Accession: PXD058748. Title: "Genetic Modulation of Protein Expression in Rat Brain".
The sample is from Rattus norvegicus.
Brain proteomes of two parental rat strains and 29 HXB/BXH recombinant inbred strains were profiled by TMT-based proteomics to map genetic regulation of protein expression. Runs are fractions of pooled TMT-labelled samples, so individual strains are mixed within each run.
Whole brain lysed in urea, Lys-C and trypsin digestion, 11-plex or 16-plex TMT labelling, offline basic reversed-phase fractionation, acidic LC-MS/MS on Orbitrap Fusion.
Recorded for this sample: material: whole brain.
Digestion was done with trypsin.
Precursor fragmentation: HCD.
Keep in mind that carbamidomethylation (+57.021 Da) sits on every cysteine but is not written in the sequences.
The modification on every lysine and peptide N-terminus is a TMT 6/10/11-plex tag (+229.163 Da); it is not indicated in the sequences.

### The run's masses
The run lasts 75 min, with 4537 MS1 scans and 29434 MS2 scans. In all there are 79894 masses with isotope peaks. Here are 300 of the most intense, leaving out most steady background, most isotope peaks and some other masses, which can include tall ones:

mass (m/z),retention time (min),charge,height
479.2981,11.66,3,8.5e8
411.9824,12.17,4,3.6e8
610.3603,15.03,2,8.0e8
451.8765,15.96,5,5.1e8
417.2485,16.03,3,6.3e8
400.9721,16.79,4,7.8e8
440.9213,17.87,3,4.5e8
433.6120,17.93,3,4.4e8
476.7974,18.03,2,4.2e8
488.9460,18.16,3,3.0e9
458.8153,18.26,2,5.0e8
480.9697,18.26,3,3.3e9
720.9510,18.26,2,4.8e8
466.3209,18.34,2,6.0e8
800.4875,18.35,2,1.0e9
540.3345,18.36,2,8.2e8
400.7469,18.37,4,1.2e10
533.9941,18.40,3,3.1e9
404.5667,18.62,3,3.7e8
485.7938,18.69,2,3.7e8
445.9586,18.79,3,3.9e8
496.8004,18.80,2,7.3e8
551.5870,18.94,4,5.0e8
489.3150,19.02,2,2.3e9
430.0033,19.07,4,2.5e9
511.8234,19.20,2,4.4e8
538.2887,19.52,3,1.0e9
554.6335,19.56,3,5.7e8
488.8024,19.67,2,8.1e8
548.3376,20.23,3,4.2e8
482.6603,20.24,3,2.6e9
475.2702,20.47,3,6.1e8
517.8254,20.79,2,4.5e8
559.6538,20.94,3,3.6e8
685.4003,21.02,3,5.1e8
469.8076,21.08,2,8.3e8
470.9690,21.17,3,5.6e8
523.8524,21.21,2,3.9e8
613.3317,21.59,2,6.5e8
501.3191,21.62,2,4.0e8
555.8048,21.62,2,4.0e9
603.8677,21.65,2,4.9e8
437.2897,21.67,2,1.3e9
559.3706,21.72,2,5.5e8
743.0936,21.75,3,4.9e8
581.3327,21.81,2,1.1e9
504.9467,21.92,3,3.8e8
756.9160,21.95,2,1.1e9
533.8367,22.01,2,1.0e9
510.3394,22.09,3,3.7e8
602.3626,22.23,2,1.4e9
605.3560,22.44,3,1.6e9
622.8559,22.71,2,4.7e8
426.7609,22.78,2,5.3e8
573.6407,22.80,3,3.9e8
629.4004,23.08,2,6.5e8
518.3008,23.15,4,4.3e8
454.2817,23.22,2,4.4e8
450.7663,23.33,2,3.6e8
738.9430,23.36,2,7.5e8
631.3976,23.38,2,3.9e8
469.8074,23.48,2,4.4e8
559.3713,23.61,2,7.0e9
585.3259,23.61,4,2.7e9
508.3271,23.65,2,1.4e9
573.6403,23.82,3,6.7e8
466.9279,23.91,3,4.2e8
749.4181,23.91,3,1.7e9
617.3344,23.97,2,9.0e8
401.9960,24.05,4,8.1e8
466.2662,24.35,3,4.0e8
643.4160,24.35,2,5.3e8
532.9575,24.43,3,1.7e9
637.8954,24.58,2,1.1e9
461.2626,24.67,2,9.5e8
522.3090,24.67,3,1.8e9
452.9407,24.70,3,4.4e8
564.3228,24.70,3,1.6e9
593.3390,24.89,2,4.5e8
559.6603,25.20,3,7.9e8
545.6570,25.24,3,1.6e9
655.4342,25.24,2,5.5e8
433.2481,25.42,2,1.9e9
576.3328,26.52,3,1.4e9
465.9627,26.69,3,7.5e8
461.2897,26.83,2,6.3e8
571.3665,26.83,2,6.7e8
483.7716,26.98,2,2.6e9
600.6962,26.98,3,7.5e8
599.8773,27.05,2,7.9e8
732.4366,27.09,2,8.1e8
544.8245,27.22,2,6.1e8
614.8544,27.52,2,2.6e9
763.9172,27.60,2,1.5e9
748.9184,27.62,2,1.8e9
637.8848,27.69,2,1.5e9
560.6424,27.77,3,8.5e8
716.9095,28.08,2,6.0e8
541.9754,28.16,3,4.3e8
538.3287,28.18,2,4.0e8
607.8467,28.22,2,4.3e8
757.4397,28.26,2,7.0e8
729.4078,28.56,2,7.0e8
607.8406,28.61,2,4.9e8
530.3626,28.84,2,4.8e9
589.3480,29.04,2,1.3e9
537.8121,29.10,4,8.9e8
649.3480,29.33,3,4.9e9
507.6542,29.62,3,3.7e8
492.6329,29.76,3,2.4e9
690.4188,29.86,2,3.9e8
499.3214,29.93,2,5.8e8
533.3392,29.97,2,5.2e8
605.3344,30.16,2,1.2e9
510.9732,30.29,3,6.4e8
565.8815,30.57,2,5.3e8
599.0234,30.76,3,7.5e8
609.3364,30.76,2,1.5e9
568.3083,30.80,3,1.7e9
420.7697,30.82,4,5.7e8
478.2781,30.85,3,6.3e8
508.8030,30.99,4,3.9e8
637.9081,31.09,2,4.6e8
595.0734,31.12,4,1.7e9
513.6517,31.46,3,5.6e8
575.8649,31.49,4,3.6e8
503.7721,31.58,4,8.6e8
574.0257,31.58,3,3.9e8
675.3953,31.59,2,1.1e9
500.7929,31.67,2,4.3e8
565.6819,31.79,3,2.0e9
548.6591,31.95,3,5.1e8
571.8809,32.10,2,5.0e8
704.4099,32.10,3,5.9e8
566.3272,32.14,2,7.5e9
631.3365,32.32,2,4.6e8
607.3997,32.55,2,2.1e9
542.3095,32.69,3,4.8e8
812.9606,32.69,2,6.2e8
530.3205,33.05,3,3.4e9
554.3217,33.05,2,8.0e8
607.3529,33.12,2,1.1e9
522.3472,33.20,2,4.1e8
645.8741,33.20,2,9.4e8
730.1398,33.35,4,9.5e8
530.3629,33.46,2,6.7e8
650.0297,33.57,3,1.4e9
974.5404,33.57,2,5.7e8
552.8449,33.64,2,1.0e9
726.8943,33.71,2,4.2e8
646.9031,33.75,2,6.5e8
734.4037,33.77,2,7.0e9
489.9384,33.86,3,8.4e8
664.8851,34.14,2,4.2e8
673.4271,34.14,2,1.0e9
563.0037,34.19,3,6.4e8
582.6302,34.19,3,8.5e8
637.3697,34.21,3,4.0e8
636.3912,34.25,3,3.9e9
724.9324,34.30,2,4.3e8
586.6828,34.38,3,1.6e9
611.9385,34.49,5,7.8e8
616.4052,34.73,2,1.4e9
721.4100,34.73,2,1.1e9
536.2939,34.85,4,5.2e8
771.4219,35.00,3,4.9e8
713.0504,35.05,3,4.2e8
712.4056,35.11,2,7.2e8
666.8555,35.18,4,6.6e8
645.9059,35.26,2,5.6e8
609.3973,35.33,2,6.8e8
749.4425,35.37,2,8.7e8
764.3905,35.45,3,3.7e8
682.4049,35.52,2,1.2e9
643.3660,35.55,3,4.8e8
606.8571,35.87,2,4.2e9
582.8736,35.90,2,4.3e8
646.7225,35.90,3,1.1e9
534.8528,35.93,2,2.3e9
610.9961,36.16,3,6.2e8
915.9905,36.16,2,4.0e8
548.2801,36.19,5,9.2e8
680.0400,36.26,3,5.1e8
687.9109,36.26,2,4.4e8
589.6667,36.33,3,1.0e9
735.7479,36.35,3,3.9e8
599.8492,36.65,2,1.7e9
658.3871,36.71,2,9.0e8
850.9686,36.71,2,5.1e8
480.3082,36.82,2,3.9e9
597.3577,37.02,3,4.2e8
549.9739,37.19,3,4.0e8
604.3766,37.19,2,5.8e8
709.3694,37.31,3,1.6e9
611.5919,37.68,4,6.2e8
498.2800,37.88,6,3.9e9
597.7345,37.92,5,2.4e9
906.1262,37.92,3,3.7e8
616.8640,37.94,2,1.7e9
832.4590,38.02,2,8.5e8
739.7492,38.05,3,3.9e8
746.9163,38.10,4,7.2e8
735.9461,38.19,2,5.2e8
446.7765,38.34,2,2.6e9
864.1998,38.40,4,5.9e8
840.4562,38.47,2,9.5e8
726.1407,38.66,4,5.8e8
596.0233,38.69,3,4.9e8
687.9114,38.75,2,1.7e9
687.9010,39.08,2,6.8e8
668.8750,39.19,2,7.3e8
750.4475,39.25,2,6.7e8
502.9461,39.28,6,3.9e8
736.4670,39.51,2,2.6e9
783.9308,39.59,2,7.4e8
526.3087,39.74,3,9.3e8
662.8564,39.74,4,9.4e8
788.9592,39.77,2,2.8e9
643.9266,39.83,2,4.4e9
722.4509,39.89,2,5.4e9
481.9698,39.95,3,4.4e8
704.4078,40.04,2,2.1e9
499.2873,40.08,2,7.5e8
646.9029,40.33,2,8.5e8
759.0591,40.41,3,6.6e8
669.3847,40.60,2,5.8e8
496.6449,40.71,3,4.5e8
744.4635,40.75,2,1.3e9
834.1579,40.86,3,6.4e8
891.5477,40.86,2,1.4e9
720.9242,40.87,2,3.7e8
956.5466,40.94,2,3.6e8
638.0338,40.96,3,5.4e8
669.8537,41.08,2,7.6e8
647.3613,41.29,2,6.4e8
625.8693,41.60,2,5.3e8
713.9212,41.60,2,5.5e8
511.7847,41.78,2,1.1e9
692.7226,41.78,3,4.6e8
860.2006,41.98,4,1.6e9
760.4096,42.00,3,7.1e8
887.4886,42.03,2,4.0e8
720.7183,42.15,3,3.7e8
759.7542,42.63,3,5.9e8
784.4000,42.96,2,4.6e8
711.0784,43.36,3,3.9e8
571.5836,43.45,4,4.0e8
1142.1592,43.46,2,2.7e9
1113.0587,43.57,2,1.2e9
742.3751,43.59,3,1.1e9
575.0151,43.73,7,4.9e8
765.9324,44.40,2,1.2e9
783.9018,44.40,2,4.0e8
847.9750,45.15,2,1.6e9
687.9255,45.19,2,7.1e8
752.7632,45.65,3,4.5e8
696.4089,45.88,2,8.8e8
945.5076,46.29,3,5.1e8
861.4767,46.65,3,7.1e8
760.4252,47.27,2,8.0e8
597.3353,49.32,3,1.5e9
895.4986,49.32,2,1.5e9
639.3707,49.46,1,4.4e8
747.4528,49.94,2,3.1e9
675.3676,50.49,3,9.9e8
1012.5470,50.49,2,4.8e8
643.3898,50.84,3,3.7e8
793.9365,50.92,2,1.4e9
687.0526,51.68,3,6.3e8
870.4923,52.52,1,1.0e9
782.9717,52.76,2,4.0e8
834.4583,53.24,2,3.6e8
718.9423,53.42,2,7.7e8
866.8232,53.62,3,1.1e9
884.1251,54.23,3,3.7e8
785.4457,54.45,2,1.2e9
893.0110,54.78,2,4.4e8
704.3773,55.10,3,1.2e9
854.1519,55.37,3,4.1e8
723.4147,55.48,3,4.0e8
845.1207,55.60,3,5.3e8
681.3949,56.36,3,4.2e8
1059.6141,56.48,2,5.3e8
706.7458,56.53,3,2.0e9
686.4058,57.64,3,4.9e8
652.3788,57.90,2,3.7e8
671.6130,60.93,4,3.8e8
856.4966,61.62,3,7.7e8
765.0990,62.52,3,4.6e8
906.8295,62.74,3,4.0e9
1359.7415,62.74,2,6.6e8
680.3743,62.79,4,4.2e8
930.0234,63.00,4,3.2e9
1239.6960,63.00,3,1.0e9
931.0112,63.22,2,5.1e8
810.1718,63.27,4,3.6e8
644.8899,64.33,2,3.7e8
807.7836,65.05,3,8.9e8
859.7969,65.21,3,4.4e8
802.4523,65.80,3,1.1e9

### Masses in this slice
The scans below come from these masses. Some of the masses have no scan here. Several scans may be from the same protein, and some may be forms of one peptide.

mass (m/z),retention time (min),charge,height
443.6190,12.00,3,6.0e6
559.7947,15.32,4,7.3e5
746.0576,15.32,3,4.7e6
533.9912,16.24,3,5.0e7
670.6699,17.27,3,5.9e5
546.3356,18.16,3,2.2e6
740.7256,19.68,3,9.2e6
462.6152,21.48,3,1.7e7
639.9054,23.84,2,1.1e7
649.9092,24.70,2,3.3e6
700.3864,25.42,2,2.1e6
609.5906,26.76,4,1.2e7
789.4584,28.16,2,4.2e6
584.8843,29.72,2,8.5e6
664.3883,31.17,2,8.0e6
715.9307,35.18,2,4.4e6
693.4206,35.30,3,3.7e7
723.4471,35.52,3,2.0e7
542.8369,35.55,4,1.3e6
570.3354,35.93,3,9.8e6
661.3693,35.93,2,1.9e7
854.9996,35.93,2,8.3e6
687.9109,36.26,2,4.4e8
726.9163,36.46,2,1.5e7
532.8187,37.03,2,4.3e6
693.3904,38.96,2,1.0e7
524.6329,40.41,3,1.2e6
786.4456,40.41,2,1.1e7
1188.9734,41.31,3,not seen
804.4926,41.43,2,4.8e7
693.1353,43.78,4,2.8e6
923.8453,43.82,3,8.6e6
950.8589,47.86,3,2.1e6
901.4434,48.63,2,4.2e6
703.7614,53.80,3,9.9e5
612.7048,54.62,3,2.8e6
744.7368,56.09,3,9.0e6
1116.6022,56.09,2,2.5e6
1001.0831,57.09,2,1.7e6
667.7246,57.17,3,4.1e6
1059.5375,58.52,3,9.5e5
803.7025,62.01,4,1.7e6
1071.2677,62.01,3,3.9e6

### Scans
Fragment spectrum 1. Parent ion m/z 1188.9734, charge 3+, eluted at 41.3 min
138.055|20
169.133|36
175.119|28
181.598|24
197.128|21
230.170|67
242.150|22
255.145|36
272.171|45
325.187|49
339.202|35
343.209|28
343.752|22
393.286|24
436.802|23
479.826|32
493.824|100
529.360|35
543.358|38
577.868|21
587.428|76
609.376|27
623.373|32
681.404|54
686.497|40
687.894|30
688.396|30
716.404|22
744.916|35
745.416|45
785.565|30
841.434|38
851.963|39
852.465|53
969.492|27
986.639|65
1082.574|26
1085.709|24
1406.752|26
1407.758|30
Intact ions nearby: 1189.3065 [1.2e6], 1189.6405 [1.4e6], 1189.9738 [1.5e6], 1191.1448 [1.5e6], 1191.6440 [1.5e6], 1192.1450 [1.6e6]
Annotated peaks:
169.133 → internal-PV-CO
175.119 → y1
197.128 → internal-PV
230.170 → intact tag
242.150 → internal-LQ
255.145 → y2-NH3
272.171 → y2
325.187 → internal-PVQ
339.202 → internal-PLQ
343.209 → y3
343.752 → b2++
393.286 → b3++
436.802 → b4++
493.824 → b5++
543.358 → b6++
587.428 → b1
623.373 → b7++
681.404 → y6
686.497 → b2
687.894 → b8++
688.396 → b8++ iso1
716.404 → b9++
744.916 → b10++
745.416 → b10++ iso1
785.565 → b3
841.434 → y7
851.963 → b12++
852.465 → b12++ iso1
969.492 → y8
986.639 → b5
1082.574 → y9
1085.709 → b6
1406.752 → y12
1407.758 → y12 iso1
ID: KVVSNVCEGGVDLQQSPVQLQCPLQAPR 0.99

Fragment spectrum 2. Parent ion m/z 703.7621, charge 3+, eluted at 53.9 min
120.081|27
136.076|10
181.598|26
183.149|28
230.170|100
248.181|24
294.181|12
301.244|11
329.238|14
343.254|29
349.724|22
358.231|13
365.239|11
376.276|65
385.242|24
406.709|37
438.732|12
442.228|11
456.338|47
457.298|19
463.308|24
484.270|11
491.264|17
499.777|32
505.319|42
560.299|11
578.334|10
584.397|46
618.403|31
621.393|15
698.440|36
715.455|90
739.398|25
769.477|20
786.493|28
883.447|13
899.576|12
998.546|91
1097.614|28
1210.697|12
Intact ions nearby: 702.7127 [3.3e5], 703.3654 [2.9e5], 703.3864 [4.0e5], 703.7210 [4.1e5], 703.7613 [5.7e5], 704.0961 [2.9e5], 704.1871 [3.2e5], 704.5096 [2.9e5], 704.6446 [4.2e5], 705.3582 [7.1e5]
Annotated peaks:
230.170 → intact tag
343.254 → b1
358.231 → y4++
376.276 → y1
442.228 → internal-NDVL
456.338 → b2
505.319 → y2
584.397 → b3
618.403 → y3
698.440 → b4
715.455 → y4
769.477 → b5
786.493 → y5
899.576 → y6
998.546 → b7
1097.614 → b8
1210.697 → b9
ID: LIQNANDVLIAPLEK 0.99

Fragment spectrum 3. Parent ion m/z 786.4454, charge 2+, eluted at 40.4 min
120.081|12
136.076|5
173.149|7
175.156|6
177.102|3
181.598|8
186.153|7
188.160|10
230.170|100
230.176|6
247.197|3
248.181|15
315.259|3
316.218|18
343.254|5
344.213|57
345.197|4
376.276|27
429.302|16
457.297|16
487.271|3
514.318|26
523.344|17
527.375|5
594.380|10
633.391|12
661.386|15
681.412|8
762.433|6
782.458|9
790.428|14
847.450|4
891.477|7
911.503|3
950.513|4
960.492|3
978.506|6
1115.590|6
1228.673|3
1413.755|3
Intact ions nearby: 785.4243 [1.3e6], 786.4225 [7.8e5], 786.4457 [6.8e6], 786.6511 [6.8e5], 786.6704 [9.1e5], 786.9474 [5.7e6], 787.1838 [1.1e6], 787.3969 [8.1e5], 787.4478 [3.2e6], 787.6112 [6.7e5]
Annotated peaks:
120.081 → imm F
230.170 → intact tag
316.218 → a1
344.213 → b1
376.276 → y1
429.302 → a2
457.297 → b2
514.318 → b3
523.344 → y2
594.380 → y3
633.391 → a4
661.386 → b4
681.412 → y4
762.433 → a5
782.458 → y5
790.428 → b5
891.477 → b6
911.503 → y6
950.513 → a7
960.492 → b7-H2O
978.506 → b7
1115.590 → y8
1228.673 → y9
ID: NLGFETSAFK 0.99

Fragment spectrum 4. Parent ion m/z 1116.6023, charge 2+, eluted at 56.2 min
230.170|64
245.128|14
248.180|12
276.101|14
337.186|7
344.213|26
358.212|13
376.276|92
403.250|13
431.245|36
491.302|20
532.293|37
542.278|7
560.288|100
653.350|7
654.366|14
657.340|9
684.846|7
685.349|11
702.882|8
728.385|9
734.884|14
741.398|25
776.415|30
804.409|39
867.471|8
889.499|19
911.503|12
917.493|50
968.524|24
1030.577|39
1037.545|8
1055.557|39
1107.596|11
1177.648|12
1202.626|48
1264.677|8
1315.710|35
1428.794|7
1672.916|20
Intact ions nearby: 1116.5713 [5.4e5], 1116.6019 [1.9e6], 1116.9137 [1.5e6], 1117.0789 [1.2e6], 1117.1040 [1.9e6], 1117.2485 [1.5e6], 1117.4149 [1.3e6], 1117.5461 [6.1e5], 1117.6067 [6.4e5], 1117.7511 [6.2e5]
Annotated peaks:
230.170 → intact tag
245.128 → internal-PF
344.213 → b1
358.212 → internal-PFI
376.276 → y1
403.250 → a2
431.245 → b2
491.302 → y2
532.293 → a3
542.278 → b3-H2O
560.288 → b3
654.366 → y3
657.340 → b4
741.398 → y4
776.415 → a5
804.409 → b5
889.499 → a6
911.503 → y6
917.493 → b6
968.524 → y7
1030.577 → b7
1037.545 → y8-H2O
1055.557 → y8
1107.596 → prec-H2O++
1177.648 → b8
1202.626 → y9
1264.677 → b9
1315.710 → y10
1428.794 → y11
1672.916 → y13
ID: NSEPFIIFSGGLSYDK 0.99

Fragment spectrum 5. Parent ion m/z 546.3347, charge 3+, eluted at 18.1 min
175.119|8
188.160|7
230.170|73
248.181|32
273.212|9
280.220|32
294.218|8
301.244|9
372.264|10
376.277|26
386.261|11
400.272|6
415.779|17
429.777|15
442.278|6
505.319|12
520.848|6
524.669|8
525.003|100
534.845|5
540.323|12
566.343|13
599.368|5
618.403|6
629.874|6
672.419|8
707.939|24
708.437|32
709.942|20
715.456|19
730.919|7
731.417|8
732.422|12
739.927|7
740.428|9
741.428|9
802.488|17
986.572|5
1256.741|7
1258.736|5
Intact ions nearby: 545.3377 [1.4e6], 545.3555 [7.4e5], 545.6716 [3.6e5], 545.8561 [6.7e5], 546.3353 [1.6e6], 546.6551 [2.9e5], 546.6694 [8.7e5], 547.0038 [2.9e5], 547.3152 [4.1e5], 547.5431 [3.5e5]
Annotated peaks:
230.170 → intact tag
294.218 → b1++
376.277 → y1
505.319 → y2
525.003 → prec-CH4SO+++
618.403 → y3
715.456 → y4
802.488 → y5
986.572 → y7-CH4SO
ID: KM[+15.9949]TSPLEK 0.99

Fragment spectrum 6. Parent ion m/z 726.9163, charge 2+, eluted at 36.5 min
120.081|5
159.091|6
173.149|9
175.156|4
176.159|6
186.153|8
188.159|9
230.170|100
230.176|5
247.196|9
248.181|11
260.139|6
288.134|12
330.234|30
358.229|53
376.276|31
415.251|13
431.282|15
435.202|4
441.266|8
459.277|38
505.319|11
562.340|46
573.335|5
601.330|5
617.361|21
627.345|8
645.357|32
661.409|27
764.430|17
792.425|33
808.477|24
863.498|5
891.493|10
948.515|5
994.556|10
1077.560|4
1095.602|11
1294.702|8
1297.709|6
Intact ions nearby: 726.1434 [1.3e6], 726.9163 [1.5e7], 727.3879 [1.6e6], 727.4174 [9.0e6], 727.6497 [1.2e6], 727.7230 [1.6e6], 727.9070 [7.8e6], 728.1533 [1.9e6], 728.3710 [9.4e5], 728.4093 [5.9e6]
Annotated peaks:
120.081 → imm F
159.091 → imm W
230.170 → intact tag
260.139 → internal-TW-CO
288.134 → internal-TW
330.234 → a1
358.229 → b1
376.276 → y1
431.282 → a2
435.202 → internal-TWF
441.266 → b2-H2O
459.277 → b2
505.319 → y2
562.340 → y3
617.361 → a3
627.345 → b3-H2O
645.357 → b3
661.409 → y4
764.430 → a4
792.425 → b4
808.477 → y5
863.498 → a5
891.493 → b5
948.515 → b6
994.556 → y6
1077.560 → b7
1095.602 → y7
ID: QTWFVGEK 0.99

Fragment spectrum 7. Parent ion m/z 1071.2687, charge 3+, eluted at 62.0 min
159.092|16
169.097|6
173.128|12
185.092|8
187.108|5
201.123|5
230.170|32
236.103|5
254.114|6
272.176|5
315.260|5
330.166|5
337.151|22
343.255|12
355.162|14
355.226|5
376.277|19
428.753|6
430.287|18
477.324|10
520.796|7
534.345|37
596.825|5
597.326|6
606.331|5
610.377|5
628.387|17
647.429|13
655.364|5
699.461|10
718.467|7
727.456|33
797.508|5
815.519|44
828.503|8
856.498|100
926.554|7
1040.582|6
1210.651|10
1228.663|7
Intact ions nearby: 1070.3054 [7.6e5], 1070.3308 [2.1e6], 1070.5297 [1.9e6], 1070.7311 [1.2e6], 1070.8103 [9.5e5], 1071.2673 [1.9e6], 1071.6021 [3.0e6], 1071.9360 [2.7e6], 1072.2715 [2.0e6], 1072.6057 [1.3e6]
Annotated peaks:
159.092 → imm W
169.097 → internal-PA
173.128 → internal-TV-CO
185.092 → internal-SP
187.108 → internal-VS
201.123 → internal-TV
230.170 → intact tag
315.260 → a1
330.166 → internal-TVE
343.255 → b1
376.277 → y1
430.287 → b2
477.324 → y2
534.345 → y3
610.377 → b4-H2O
628.387 → b4
647.429 → y4
699.461 → a5
718.467 → y5
727.456 → b5
797.508 → y6-H2O
815.519 → y6
828.503 → a6
856.498 → b6
926.554 → y7-NH3
1040.582 → b8
1210.651 → b10-H2O
1228.663 → b10
ID: LSPTVEPSSTVVSLEWIDVQPAIGTK 0.99

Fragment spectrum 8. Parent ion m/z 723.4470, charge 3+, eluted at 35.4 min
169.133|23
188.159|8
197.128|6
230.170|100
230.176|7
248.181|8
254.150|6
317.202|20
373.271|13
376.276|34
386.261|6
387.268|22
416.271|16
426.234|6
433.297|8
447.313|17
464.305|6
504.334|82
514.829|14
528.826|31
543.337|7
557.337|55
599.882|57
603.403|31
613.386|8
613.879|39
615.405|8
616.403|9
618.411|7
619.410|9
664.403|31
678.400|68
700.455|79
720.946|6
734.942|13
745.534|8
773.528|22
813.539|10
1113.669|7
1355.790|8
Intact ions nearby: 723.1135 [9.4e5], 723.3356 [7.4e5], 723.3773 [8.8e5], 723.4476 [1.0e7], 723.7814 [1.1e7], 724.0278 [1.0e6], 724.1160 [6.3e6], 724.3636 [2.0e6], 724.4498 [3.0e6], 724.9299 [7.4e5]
Annotated peaks:
169.133 → internal-PV-CO
197.128 → internal-PV
230.170 → intact tag
254.150 → internal-PVG
317.202 → b1
376.276 → y1
387.268 → b3++
416.271 → b2
447.313 → y2
464.305 → b5++
504.334 → y3
528.826 → b6++
557.337 → b7++
603.403 → y4
613.879 → b8++
678.400 → b9++
700.455 → y5
734.942 → b10++
745.534 → a3
773.528 → b3
813.539 → y6
1113.669 → b7
1355.790 → b9
ID: SVKPGEGLELPVGAK 0.99

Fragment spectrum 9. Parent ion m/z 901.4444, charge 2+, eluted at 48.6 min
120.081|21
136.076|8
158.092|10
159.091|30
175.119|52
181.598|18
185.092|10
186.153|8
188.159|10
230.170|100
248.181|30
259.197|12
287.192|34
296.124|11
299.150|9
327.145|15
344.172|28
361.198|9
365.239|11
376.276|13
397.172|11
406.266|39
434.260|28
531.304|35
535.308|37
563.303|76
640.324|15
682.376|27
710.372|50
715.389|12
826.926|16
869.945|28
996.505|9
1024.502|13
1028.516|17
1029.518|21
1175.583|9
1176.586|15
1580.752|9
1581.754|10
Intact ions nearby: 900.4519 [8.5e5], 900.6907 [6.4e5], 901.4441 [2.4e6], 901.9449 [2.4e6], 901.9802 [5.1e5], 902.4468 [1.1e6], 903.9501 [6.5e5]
Annotated peaks:
120.081 → imm F
158.092 → y1-NH3
159.091 → imm W
175.119 → y1
185.092 → internal-PS
230.170 → intact tag
259.197 → a1
287.192 → b1
344.172 → y2-NH3
361.198 → y2
406.266 → a2
434.260 → b2
531.304 → y4
535.308 → a3
563.303 → b3
682.376 → a4
710.372 → b4
715.389 → y6-CH4SO
1028.516 → y9-CH4SO
1029.518 → y9-CH4SO iso1
1175.583 → y10-CH4SO
ID: GFEFPSEM[+15.9949]TGIWR 0.99

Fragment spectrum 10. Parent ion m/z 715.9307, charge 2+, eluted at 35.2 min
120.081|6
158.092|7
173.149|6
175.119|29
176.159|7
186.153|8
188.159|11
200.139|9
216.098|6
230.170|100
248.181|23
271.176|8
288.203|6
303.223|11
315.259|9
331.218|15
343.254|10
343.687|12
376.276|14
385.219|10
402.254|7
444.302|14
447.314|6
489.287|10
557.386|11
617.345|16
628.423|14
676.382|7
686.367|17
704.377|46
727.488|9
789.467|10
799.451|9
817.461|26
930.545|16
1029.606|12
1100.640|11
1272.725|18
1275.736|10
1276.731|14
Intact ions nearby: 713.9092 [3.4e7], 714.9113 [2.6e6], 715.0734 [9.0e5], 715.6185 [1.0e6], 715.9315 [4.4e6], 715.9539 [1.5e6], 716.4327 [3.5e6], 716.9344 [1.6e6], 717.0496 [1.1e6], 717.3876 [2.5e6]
Annotated peaks:
158.092 → y1-NH3
175.119 → y1
216.098 → internal-SQ
230.170 → intact tag
271.176 → y2-NH3
288.203 → y2
303.223 → a1
331.218 → b1
385.219 → y3-NH3
402.254 → b2
489.287 → b3
617.345 → b4
676.382 → a5
686.367 → b5-H2O
704.377 → b5
727.488 → y6
789.467 → a6
799.451 → b6-H2O
817.461 → b6
930.545 → b7
1029.606 → b8
1100.640 → y10
ID: TASQSLLVNLR 0.99

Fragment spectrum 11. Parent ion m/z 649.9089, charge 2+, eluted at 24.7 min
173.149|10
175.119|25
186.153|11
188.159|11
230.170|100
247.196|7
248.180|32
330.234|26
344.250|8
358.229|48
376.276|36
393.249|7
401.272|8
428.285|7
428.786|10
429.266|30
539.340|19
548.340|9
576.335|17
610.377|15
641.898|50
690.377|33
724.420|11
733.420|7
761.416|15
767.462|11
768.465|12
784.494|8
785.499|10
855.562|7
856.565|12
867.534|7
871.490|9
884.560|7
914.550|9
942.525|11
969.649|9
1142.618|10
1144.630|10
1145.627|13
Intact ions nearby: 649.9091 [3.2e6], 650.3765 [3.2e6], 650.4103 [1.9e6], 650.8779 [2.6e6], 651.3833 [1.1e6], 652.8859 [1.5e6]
Annotated peaks:
175.119 → y1
230.170 → intact tag
610.377 → b3-H2O
767.462 → b5-NH3
784.494 → b5
ID: RELVGVLQR 0.75
Another precursor seems to contribute: QAFNAYK [z=2] - y1 376.276, b2 429.266, y2 539.340, b3 576.335, b4 690.377, y4 724.420, b5 761.416, y5 871.490, y6 942.525

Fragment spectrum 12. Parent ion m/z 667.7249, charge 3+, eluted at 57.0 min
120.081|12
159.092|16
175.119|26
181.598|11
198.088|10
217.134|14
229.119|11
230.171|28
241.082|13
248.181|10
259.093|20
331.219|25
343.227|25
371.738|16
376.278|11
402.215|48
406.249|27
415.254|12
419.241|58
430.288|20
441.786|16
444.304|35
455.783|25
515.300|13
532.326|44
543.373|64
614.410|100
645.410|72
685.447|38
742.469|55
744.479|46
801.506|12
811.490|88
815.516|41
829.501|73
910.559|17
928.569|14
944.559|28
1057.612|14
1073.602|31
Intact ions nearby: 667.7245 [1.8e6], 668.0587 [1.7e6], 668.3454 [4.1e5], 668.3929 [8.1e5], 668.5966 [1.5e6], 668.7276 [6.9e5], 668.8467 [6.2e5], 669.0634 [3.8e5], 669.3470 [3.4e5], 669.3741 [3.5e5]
Annotated peaks:
120.081 → imm F
175.119 → y1
229.119 → internal-VE
230.171 → intact tag
241.082 → internal-EE-H2O
259.093 → internal-EE
331.219 → b1
402.215 → y3-NH3
419.241 → y3
444.304 → b2
515.300 → y4-NH3
532.326 → y4
543.373 → b3
614.410 → b4
645.410 → y5
685.447 → b5
742.469 → b6
744.479 → y6
801.506 → a7
811.490 → b7-H2O
815.516 → y7
829.501 → b7
910.559 → b8-H2O
928.569 → b8
944.559 → y8
1057.612 → b9
1073.602 → y9
ID: TIVAAGSVEEAVILPFR 0.99

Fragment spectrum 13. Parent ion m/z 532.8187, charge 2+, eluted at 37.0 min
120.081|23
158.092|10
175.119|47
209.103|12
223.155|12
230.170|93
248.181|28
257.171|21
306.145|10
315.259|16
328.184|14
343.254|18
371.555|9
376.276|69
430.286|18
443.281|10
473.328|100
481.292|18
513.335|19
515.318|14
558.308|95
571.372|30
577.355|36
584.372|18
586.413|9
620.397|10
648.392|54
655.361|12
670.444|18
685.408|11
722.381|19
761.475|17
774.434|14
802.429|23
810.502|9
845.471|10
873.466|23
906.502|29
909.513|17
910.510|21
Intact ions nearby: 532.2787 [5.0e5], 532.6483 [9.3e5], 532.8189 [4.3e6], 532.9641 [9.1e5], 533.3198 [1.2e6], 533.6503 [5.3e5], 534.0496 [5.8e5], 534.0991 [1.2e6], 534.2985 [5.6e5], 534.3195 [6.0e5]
Annotated peaks:
120.081 → imm F
158.092 → y1-NH3
175.119 → y1
230.170 → intact tag
306.145 → internal-SFA
315.259 → a1
343.254 → b1
430.286 → b2
577.355 → b3
620.397 → a4
648.392 → b4
722.381 → y6
761.475 → b5
ID: LSFALER 0.85

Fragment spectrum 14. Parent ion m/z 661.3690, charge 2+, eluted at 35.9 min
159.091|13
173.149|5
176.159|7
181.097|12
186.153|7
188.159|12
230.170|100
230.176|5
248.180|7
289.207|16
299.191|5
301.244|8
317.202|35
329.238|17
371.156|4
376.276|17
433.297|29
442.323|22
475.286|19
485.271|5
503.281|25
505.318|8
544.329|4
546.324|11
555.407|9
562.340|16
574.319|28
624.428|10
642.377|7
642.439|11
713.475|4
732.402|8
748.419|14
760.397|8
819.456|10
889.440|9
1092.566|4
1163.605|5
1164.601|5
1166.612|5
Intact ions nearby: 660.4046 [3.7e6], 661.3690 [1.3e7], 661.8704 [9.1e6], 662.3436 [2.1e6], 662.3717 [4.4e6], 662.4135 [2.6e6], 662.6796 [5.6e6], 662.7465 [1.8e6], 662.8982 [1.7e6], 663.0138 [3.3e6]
Annotated peaks:
159.091 → imm W
230.170 → intact tag
289.207 → a1
317.202 → b1
376.276 → y1
433.297 → y2
475.286 → a2
485.271 → b2-H2O
503.281 → b2
544.329 → y3-H2O
546.324 → a3
562.340 → y3
574.319 → b3
732.402 → a4
748.419 → y4
760.397 → b4
819.456 → y5
889.440 → b5
ID: SWAWEGK 0.99

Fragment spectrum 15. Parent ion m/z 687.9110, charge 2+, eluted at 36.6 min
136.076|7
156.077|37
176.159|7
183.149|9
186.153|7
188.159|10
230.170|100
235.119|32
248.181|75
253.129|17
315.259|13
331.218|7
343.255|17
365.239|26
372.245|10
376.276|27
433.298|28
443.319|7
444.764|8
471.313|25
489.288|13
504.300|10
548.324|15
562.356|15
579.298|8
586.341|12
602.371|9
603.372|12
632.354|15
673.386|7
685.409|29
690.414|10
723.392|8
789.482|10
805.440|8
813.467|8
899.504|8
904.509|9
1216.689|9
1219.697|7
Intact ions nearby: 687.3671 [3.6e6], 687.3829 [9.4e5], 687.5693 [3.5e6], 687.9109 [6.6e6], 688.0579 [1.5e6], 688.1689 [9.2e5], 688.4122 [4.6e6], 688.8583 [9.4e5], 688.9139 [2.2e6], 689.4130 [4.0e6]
Annotated peaks:
230.170 → intact tag
315.259 → a1
343.255 → b1
376.276 → y1
443.319 → a2
471.313 → b2
562.356 → y2
673.386 → y3-NH3
685.409 → b4
690.414 → y3
805.440 → y4
813.467 → b5
904.509 → y5
ID: LQVDQWK 0.99

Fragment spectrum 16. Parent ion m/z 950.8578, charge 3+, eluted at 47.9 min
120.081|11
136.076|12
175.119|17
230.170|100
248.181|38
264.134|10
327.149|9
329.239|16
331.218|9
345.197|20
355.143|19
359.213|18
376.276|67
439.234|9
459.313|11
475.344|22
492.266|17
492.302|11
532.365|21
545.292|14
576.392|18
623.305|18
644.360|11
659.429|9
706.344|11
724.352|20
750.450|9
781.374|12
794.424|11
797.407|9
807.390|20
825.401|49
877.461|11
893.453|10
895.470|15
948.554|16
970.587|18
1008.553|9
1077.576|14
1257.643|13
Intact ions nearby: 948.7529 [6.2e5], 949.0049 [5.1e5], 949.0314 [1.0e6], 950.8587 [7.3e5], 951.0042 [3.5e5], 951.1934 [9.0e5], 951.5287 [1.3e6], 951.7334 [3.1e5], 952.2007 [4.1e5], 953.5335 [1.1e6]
Annotated peaks:
136.076 → imm Y
230.170 → intact tag
329.239 → b1
376.276 → y1
475.344 → y2
492.302 → b2
532.365 → y3
794.424 → b5
877.461 → b6-H2O
895.470 → b6
970.587 → y7
1008.553 → b7
1077.576 → b8-H2O
ID: VYSQSTLSLSTVANEAPNNLGVK 0.90

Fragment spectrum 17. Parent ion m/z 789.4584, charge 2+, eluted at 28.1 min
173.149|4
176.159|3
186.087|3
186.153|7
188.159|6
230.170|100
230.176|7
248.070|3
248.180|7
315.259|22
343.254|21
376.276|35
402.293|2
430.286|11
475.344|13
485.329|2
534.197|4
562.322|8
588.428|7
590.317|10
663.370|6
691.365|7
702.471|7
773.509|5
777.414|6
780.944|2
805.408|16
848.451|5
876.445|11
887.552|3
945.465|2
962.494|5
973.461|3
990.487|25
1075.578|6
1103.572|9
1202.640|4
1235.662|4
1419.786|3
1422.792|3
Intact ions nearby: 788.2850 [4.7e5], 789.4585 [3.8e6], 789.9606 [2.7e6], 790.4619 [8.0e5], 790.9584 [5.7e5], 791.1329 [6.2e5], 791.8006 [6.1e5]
Annotated peaks:
186.087 → internal-NA
230.170 → intact tag
248.070 → internal-SC
315.259 → a1
343.254 → b1
376.276 → y1
402.293 → a2
430.286 → b2
475.344 → y2
562.322 → a3
588.428 → y3
590.317 → b3
663.370 → a4
691.365 → b4
702.471 → y4
773.509 → y5
777.414 → a5
780.944 → prec-NH3++
805.408 → b5
848.451 → a6
876.445 → b6
887.552 → y6
962.494 → a7
973.461 → b7-NH3
990.487 → b7
1075.578 → a8
1103.572 → b8
1202.640 → b9
1235.662 → y9
ID: ISCTNANLVK 0.99

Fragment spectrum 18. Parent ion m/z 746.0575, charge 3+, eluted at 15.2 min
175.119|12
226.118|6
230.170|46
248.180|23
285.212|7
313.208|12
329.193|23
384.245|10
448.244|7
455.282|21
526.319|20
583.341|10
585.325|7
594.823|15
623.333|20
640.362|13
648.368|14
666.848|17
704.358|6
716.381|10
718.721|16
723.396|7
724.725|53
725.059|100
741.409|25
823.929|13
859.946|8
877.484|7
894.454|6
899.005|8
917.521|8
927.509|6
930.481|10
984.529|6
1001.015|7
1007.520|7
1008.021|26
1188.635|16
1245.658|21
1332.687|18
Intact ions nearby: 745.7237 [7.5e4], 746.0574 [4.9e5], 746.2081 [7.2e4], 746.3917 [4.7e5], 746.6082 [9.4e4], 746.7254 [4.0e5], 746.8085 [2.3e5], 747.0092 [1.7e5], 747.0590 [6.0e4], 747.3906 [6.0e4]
Annotated peaks:
175.119 → y1
230.170 → intact tag
329.193 → y3
384.245 → b2-CH4SO
448.244 → b2
455.282 → b3-CH4SO
526.319 → b4-CH4SO
583.341 → b5-CH4SO
594.823 → y9++
623.333 → y10++
640.362 → b6-CH4SO
666.848 → y11++
704.358 → b6
716.381 → y12++
724.725 → prec-CH4SO+++
725.059 → prec-CH4SO+++ iso1
741.409 → b7-CH4SO
823.929 → y15++
917.521 → y6
927.509 → b9-CH4SO
930.481 → y18++
984.529 → b10-CH4SO
1188.635 → y9
1245.658 → y10
1332.687 → y11
ID: M[+15.9949]AAAGGTVSGPSSACKPGR 0.99

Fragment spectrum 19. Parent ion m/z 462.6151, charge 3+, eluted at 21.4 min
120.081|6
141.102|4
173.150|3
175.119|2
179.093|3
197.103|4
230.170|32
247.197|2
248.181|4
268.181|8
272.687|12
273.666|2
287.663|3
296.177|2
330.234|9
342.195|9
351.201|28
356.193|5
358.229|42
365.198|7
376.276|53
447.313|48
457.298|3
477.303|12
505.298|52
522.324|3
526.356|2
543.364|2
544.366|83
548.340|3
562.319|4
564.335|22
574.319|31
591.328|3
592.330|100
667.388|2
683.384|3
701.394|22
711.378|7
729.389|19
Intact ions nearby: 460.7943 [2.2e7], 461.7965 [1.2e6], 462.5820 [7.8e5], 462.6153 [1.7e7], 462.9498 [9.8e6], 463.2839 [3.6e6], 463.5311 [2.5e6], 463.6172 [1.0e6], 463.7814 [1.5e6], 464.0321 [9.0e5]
Annotated peaks:
120.081 → imm F
230.170 → intact tag
272.687 → y3++
330.234 → a1
356.193 → b4-H2O++
358.229 → b1
365.198 → b4++
376.276 → y1
447.313 → y2
477.303 → a2
505.298 → b2
526.356 → y3-H2O
544.366 → y3
564.335 → a3
574.319 → b3-H2O
592.330 → b3
701.394 → a4
711.378 → b4-H2O
729.389 → b4
ID: QFSHIPAK 0.99

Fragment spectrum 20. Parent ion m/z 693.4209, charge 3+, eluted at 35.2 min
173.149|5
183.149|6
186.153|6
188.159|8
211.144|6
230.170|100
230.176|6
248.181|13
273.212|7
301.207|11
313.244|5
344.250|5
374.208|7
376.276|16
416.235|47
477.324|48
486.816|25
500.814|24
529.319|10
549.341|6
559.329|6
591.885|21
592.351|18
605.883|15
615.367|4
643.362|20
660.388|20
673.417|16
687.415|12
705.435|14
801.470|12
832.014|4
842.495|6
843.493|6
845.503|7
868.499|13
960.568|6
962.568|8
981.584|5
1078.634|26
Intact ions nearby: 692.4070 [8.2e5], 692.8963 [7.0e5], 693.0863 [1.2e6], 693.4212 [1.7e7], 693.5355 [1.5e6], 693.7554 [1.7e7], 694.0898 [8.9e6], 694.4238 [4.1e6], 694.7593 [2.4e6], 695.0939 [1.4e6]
Annotated peaks:
183.149 → internal-PL-CO
211.144 → internal-PL
230.170 → intact tag
273.212 → a1
301.207 → b1
374.208 → internal-PLY
376.276 → y1
416.235 → b2
477.324 → y2
500.814 → b5++
529.319 → b3
549.341 → b6++
592.351 → y3
605.883 → b7++
615.367 → a4
643.362 → b4
687.415 → b8++
705.435 → y4
801.470 → b10++
832.014 → y10++
868.499 → y5
981.584 → y6
1078.634 → y7
ID: ADLNKPLYIDTK 0.99

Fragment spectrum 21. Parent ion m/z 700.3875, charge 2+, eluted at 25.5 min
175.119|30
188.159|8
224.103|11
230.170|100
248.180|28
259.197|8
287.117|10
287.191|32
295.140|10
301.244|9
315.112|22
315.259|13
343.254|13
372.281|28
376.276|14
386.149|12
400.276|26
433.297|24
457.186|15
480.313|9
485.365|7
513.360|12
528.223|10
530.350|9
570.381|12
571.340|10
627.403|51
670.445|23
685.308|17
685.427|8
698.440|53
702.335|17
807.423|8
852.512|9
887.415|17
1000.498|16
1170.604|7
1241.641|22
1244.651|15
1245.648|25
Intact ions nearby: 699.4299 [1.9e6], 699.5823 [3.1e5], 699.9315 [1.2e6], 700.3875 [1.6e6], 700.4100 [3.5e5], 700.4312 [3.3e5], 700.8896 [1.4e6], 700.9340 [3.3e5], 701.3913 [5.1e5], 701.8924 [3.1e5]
Annotated peaks:
175.119 → y1
230.170 → intact tag
259.197 → a1
287.191 → b1
315.112 → internal-PGC
372.281 → a2
386.149 → internal-APGC
400.276 → b2
457.186 → internal-PGCAA
485.365 → a3
513.360 → b3
528.223 → internal-PGCAAA
570.381 → b4
627.403 → b5
670.445 → a6
685.308 → y7-NH3
698.440 → b6
702.335 → y7
852.512 → b8
887.415 → y10
1000.498 → y11
ID: GLLGGAPGCAAAR 0.99

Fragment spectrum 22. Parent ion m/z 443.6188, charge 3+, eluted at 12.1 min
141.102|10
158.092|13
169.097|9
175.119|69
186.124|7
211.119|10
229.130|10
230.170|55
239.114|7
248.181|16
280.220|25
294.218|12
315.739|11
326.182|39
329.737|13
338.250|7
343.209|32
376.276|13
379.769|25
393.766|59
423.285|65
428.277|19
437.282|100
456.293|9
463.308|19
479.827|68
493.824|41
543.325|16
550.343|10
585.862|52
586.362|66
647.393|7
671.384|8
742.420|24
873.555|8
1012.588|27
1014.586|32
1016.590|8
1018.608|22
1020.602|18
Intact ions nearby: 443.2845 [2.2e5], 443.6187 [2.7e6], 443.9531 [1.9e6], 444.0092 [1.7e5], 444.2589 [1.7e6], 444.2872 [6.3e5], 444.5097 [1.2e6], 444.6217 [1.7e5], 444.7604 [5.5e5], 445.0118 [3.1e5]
Annotated peaks:
141.102 → internal-PA-CO
158.092 → y1-NH3
169.097 → internal-PA
175.119 → y1
229.130 → y2-NH3
230.170 → intact tag
294.218 → b1++
326.182 → y3-NH3
329.737 → b2++
343.209 → y3
393.766 → b3++
428.277 → b4-H2O++
437.282 → b4++
456.293 → y4
493.824 → b5++
543.325 → y5
671.384 → y6
742.420 → y7
873.555 → b4
ID: KAQSIPAR 0.99

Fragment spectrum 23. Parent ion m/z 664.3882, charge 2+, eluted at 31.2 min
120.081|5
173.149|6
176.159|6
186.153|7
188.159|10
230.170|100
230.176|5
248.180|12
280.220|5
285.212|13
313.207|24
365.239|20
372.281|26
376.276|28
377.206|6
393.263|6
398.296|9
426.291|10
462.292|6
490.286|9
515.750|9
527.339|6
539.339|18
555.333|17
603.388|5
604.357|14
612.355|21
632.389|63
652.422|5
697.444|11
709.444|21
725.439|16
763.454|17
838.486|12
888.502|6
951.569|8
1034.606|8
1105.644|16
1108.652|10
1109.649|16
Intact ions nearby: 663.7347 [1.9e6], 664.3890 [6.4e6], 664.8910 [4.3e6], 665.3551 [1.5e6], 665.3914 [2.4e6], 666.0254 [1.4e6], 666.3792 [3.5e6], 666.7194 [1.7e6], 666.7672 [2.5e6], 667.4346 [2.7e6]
Annotated peaks:
230.170 → intact tag
376.276 → y1
377.206 → b1
426.291 → b2-CH4SO
462.292 → a2
490.286 → b2
539.339 → y2
555.333 → b3-CH4SO
612.355 → b4-CH4SO
632.389 → prec-CH4SO++
652.422 → y3
709.444 → y4
725.439 → b5-CH4SO
838.486 → y5
888.502 → b6-CH4SO
951.569 → y6
ID: M[+15.9949]IEGLYK 0.99

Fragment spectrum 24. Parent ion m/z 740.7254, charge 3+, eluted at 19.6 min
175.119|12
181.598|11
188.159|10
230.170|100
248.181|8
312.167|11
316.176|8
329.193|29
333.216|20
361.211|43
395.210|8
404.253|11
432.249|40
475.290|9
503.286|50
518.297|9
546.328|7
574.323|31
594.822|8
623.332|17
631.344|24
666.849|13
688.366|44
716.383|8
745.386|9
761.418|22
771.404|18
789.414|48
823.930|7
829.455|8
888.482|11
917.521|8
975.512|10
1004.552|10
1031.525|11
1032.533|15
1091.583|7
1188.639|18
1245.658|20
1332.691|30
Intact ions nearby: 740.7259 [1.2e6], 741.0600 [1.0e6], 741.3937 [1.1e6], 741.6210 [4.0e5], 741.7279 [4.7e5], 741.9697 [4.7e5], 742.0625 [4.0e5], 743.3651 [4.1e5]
Compared with scan 18, the neutral mass is about 16.00 Da lighter. Recurring here: scan 18's y9, y9++, y10, y10++, y11, y11++, y12++ and y15++. Shifted by that mass: that scan's b2 to 432.249, b6 to 688.366.
Annotated peaks:
175.119 → y1
230.170 → intact tag
312.167 → y3-NH3
329.193 → y3
333.216 → a1
361.211 → b1
404.253 → a2
432.249 → b2
475.290 → a3
503.286 → b3
518.297 → internal-CK
546.328 → a4
574.323 → b4
594.822 → y9++
623.332 → y10++
631.344 → b5
666.849 → y11++
688.366 → b6
716.383 → y12++
761.418 → a7
771.404 → b7-H2O
789.414 → b7
823.930 → y15++
829.455 → y5-NH3
888.482 → b8
917.521 → y6
975.512 → b9
1004.552 → y7
1032.533 → b10
1091.583 → y8
1188.639 → y9
1245.658 → y10
1332.691 → y11
ID: MAAAGGTVSGPSSACKPGR 0.99

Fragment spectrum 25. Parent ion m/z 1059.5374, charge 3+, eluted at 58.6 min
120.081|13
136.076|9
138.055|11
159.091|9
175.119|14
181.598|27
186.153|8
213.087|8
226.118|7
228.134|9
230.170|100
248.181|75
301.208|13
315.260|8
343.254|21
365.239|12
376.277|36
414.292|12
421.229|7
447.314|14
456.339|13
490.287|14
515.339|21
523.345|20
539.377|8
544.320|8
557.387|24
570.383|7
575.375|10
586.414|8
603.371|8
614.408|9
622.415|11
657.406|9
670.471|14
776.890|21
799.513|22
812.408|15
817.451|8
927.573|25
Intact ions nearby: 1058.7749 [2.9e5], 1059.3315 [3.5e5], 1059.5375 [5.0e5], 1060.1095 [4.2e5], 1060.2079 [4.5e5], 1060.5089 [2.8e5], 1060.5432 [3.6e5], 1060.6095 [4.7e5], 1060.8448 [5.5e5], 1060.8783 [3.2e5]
Annotated peaks:
175.119 → y1
230.170 → intact tag
315.260 → a1
343.254 → b1
456.339 → b2
539.377 → b3-H2O
544.320 → y5
557.387 → b3
657.406 → y6
670.471 → b4
799.513 → b5
927.573 → b6
ID: LLTLEQPQGDSMM[+15.9949]TCEQAQLLANLAR 0.50 or LLTLEQPQGDSM[+15.9949]MTCEQAQLLANLAR 0.40
These differ only in where the modification sits.

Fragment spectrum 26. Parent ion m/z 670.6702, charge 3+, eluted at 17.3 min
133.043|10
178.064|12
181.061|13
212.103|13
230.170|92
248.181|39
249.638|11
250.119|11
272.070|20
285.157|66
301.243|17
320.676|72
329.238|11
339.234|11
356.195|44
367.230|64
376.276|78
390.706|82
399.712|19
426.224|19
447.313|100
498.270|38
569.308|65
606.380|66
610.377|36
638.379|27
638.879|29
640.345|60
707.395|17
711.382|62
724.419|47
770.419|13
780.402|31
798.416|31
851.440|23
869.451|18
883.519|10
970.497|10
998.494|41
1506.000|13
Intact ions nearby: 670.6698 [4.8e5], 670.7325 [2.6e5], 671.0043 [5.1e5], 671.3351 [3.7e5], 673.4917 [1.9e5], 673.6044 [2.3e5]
Annotated peaks:
133.043 → imm C(cam)
230.170 → intact tag
249.638 → b2++
285.157 → b3++
320.676 → b4++
339.234 → a1
356.195 → b5++
367.230 → b1
376.276 → y1
390.706 → b6-H2O++
399.712 → b6++
426.224 → b7-H2O++
447.313 → y2
498.270 → b2
569.308 → b3
610.377 → y3
640.345 → b4
707.395 → y4-NH3
711.382 → b5
724.419 → y4
770.419 → a6
780.402 → b6-H2O
798.416 → b6
851.440 → b7-H2O
869.451 → b7
970.497 → a8
998.494 → b8
ID: HMAAASAECQNYAK 0.99

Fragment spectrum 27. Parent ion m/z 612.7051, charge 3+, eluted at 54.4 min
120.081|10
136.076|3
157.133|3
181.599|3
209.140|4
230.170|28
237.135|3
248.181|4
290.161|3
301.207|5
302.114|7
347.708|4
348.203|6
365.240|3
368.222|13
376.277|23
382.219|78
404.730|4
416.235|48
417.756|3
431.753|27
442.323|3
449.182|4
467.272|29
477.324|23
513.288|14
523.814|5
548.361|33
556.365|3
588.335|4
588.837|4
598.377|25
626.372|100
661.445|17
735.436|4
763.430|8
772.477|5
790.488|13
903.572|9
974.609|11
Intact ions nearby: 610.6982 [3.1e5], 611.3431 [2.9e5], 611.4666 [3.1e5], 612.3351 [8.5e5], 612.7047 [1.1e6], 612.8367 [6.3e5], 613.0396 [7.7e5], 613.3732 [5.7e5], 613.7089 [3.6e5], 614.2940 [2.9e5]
Annotated peaks:
209.140 → internal-HV-CO
230.170 → intact tag
237.135 → internal-HV
301.207 → b1
348.203 → internal-PLH
376.277 → y1
382.219 → b5++
416.235 → b2
431.753 → b6++
467.272 → b7++
477.324 → y2
513.288 → b3
523.814 → b8++
548.361 → y3
588.335 → b9++
588.837 → b9++ iso1
598.377 → a4
626.372 → b4
661.445 → y4
735.436 → a5
763.430 → b5
772.477 → y5-H2O
790.488 → y5
903.572 → y6
974.609 → y7
ID: ADPLHVALEIATK 0.99

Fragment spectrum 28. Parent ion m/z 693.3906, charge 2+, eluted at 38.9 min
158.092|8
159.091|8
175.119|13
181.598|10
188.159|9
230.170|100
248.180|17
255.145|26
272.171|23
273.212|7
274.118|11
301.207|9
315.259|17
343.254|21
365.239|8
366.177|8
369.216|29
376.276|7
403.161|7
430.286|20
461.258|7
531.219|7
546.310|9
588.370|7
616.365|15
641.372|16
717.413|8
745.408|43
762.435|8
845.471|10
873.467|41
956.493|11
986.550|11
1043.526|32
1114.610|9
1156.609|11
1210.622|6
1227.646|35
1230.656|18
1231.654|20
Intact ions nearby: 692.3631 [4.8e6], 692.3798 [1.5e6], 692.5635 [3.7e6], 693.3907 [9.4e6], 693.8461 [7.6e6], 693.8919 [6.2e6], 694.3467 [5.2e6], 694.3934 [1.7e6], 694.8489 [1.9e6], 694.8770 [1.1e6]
Annotated peaks:
158.092 → y1-NH3
159.091 → imm W
175.119 → y1
230.170 → intact tag
255.145 → y2-NH3
272.171 → y2
274.118 → internal-SW
315.259 → a1
343.254 → b1
403.161 → internal-SWE
430.286 → b2
531.219 → internal-SWEQ
588.370 → a3
616.365 → b3
641.372 → y5
717.413 → a4
745.408 → b4
845.471 → a5
873.467 → b5
956.493 → y7
986.550 → b6
1043.526 → y8
1114.610 → b7
ID: LSWEQLQPR 0.99

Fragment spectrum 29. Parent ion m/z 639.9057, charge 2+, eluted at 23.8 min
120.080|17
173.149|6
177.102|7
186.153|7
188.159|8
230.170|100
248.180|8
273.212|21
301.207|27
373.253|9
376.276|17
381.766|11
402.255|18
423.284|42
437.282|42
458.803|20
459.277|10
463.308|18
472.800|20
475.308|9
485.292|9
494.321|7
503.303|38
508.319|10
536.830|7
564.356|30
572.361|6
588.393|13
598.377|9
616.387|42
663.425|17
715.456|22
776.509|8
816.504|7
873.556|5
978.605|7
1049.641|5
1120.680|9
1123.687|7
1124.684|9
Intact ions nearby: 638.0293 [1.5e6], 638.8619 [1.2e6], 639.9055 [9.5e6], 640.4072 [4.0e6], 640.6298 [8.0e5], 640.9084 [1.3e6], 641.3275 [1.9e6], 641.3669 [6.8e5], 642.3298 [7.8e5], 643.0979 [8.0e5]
Annotated peaks:
230.170 → intact tag
273.212 → a1
301.207 → b1
376.276 → y1
402.255 → b2
463.308 → y2
475.308 → a3
485.292 → b3-H2O
503.303 → b3
564.356 → y3
588.393 → a4
598.377 → b4-H2O
616.387 → b4
663.425 → y4
715.456 → b5
776.509 → y5
816.504 → b6
978.605 → y7
ID: ATTLVTSK 0.99

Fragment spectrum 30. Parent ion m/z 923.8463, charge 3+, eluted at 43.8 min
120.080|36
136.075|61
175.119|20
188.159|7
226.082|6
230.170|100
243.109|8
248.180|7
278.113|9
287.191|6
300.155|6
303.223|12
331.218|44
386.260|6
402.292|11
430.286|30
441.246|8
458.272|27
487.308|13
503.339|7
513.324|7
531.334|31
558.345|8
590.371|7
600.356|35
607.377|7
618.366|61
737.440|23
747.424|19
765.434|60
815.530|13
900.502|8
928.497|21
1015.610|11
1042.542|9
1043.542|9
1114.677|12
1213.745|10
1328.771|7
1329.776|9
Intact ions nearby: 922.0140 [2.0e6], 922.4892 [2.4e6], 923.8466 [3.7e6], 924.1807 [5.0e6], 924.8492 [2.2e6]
Annotated peaks:
120.080 → imm F
136.075 → imm Y
175.119 → y1
230.170 → intact tag
243.109 → internal-NQ
278.113 → internal-YN
300.155 → internal-AID
303.223 → a1
331.218 → b1
402.292 → a2
430.286 → b2
441.246 → y4-NH3
458.272 → y4
487.308 → internal-EK
503.339 → a3
513.324 → b3-H2O
531.334 → b3
558.345 → internal-AEK
590.371 → a4
600.356 → b4-H2O
607.377 → y9++
618.366 → b4
737.440 → a5
747.424 → b5-H2O
765.434 → b5
815.530 → y5
900.502 → a6
928.497 → b6
1015.610 → y7
1042.542 → b7
1043.542 → b7 iso1
1114.677 → y8
1213.745 → y9
1328.771 → y10
1329.776 → y10 iso1
ID: TVTSFYNQSAIDVVAEKPSVR 0.99

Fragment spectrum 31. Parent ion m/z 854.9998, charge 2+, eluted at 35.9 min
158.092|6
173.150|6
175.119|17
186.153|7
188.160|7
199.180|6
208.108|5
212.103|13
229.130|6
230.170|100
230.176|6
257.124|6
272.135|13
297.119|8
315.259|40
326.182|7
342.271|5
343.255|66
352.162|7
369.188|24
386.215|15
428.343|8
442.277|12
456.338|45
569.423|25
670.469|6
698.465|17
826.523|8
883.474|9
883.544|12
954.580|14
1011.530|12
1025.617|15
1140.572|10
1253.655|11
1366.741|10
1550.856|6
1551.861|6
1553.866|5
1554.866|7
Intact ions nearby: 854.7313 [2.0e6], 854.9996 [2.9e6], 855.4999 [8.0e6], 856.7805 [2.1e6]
Annotated peaks:
158.092 → y1-NH3
175.119 → y1
212.103 → internal-PN
230.170 → intact tag
257.124 → internal-QGA
272.135 → y2-NH3
315.259 → a1
343.255 → b1
369.188 → y3-NH3
386.215 → y3
428.343 → a2
456.338 → b2
569.423 → b3
670.469 → a4
698.465 → b4
826.523 → b5
883.474 → y9
883.544 → b6
954.580 → b7
1011.530 → y10
1025.617 → b8
1140.572 → y11
1253.655 → y12
1366.741 → y13
ID: LLLEQGAAVAQPNR 0.99

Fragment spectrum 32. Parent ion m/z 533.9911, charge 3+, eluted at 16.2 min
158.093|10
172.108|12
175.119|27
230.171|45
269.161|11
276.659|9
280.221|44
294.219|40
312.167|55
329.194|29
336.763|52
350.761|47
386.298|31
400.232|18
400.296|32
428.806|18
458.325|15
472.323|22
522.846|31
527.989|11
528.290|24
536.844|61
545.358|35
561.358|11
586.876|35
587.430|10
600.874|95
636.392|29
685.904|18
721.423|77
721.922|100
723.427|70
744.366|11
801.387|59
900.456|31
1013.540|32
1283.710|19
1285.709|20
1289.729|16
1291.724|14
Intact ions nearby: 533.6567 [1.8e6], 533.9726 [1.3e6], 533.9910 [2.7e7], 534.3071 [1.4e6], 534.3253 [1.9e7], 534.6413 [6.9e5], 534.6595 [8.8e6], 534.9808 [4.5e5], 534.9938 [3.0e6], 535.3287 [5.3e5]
Annotated peaks:
158.093 → y1-NH3
175.119 → y1
230.171 → intact tag
294.219 → b1++
312.167 → y3-NH3
329.194 → y3
350.761 → b2++
400.232 → y4
400.296 → b3++
428.806 → b4++
472.323 → b5++
527.989 → prec-H2O+++
528.290 → y5
536.844 → b6++
587.430 → b1
600.874 → b7++
636.392 → b8++
744.366 → y7
801.387 → y8
900.456 → y9
1013.540 → y10
ID: KLVGSEQAPGR 0.99

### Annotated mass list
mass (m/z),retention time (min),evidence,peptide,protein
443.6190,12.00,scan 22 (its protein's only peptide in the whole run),KAQSIPAR,Cfdp1 (rests on one peptide)
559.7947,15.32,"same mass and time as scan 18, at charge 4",M[+15.9949]AAAGGTVSGPSSACKPGR,Hectd1
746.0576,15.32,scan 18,M[+15.9949]AAAGGTVSGPSSACKPGR,Hectd1
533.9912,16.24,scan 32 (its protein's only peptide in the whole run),KLVGSEQAPGR,Rabl6 (rests on one peptide)
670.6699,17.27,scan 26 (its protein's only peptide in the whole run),HMAAASAECQNYAK,Rrbp1 (rests on one peptide)
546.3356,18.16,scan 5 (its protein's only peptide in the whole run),KM[+15.9949]TSPLEK,Me2 (rests on one peptide)
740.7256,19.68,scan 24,MAAAGGTVSGPSSACKPGR,Hectd1
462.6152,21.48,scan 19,QFSHIPAK,Camsap2
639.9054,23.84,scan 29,ATTLVTSK,Arhgap39
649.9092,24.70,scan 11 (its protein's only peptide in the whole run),RELVGVLQR (uncertain),"Lhpp, if the peptide is right (rests on one peptide)"
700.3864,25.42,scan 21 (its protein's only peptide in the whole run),GLLGGAPGCAAAR,Ddn (rests on one peptide)
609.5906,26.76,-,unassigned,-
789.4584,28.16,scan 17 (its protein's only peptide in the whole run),ISCTNANLVK,C5 (rests on one peptide)
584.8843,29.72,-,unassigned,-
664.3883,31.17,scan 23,M[+15.9949]IEGLYK,Camsap2
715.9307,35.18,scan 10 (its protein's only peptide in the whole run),TASQSLLVNLR,Satb1 (rests on one peptide)
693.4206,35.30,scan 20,ADLNKPLYIDTK,Shank2
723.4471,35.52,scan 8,SVKPGEGLELPVGAK,Shank2
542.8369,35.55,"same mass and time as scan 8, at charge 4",SVKPGEGLELPVGAK,Shank2
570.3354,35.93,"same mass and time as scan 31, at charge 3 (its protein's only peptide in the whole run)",LLLEQGAAVAQPNR,Tanc2 (rests on one peptide)
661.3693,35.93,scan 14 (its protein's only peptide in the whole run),SWAWEGK,Gabra3 (rests on one peptide)
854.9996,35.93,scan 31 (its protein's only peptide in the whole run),LLLEQGAAVAQPNR,Tanc2 (rests on one peptide)
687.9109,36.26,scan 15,LQVDQWK,Arhgap39
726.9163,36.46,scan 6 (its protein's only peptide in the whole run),QTWFVGEK,Gstm4 (rests on one peptide)
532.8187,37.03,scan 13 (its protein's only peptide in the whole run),LSFALER,Ctc1 (rests on one peptide)
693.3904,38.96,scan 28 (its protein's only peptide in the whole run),LSWEQLQPR,Fcsk (rests on one peptide)
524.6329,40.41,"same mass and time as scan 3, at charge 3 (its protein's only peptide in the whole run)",NLGFETSAFK,Pi4kb (rests on one peptide)
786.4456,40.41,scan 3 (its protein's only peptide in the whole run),NLGFETSAFK,Pi4kb (rests on one peptide)
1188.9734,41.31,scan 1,KVVSNVCEGGVDLQQSPVQLQCPLQAPR,Sorcs2
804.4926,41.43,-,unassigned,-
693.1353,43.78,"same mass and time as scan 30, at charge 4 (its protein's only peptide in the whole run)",TVTSFYNQSAIDVVAEKPSVR,Bckdk (rests on one peptide)
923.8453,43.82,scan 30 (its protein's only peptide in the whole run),TVTSFYNQSAIDVVAEKPSVR,Bckdk (rests on one peptide)
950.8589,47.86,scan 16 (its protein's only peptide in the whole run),VYSQSTLSLSTVANEAPNNLGVK,Camsap3 (rests on one peptide)
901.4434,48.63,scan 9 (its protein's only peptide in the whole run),GFEFPSEM[+15.9949]TGIWR,Clic6 (rests on one peptide)
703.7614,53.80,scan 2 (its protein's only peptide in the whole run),LIQNANDVLIAPLEK,Arhgap42 (rests on one peptide)
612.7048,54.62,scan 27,ADPLHVALEIATK,Arhgap39
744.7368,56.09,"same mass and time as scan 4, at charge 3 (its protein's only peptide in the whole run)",NSEPFIIFSGGLSYDK,Stxbp5l (rests on one peptide)
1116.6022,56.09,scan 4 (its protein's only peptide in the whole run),NSEPFIIFSGGLSYDK,Stxbp5l (rests on one peptide)
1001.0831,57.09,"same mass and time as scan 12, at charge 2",TIVAAGSVEEAVILPFR,Shank2
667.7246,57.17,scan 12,TIVAAGSVEEAVILPFR,Shank2
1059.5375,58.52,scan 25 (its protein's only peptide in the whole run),LLTLEQPQGDSMM[+15.9949]TCEQAQLLANLAR (site uncertain),Comtd1 (rests on one peptide)
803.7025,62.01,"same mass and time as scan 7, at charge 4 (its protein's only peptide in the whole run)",LSPTVEPSSTVVSLEWIDVQPAIGTK,Astn2 (rests on one peptide)
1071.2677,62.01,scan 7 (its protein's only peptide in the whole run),LSPTVEPSSTVVSLEWIDVQPAIGTK,Astn2 (rests on one peptide)

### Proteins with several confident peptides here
- Scans 8, 12 and 20: 3 peptides of SH3 and multiple ankyrin repeat domains protein 2 (Shank2, Q9QX74). These scans cover residues 866-877, 999-1015 and 1264-1278 of its 1474 residues.
- Scans 15, 27 and 29: 3 peptides of Rho GTPase-activating protein 39 (Arhgap39, A6HSD4). These scans cover residues 157-164, 756-768 and 971-977 of its 1203 residues.
- Scans 19 and 23: 2 peptides of Calmodulin-regulated spectrin-associated protein 2 (Camsap2, D4AEC2). These scans cover residues 1418-1424 and 1431-1438 of its 1470 residues.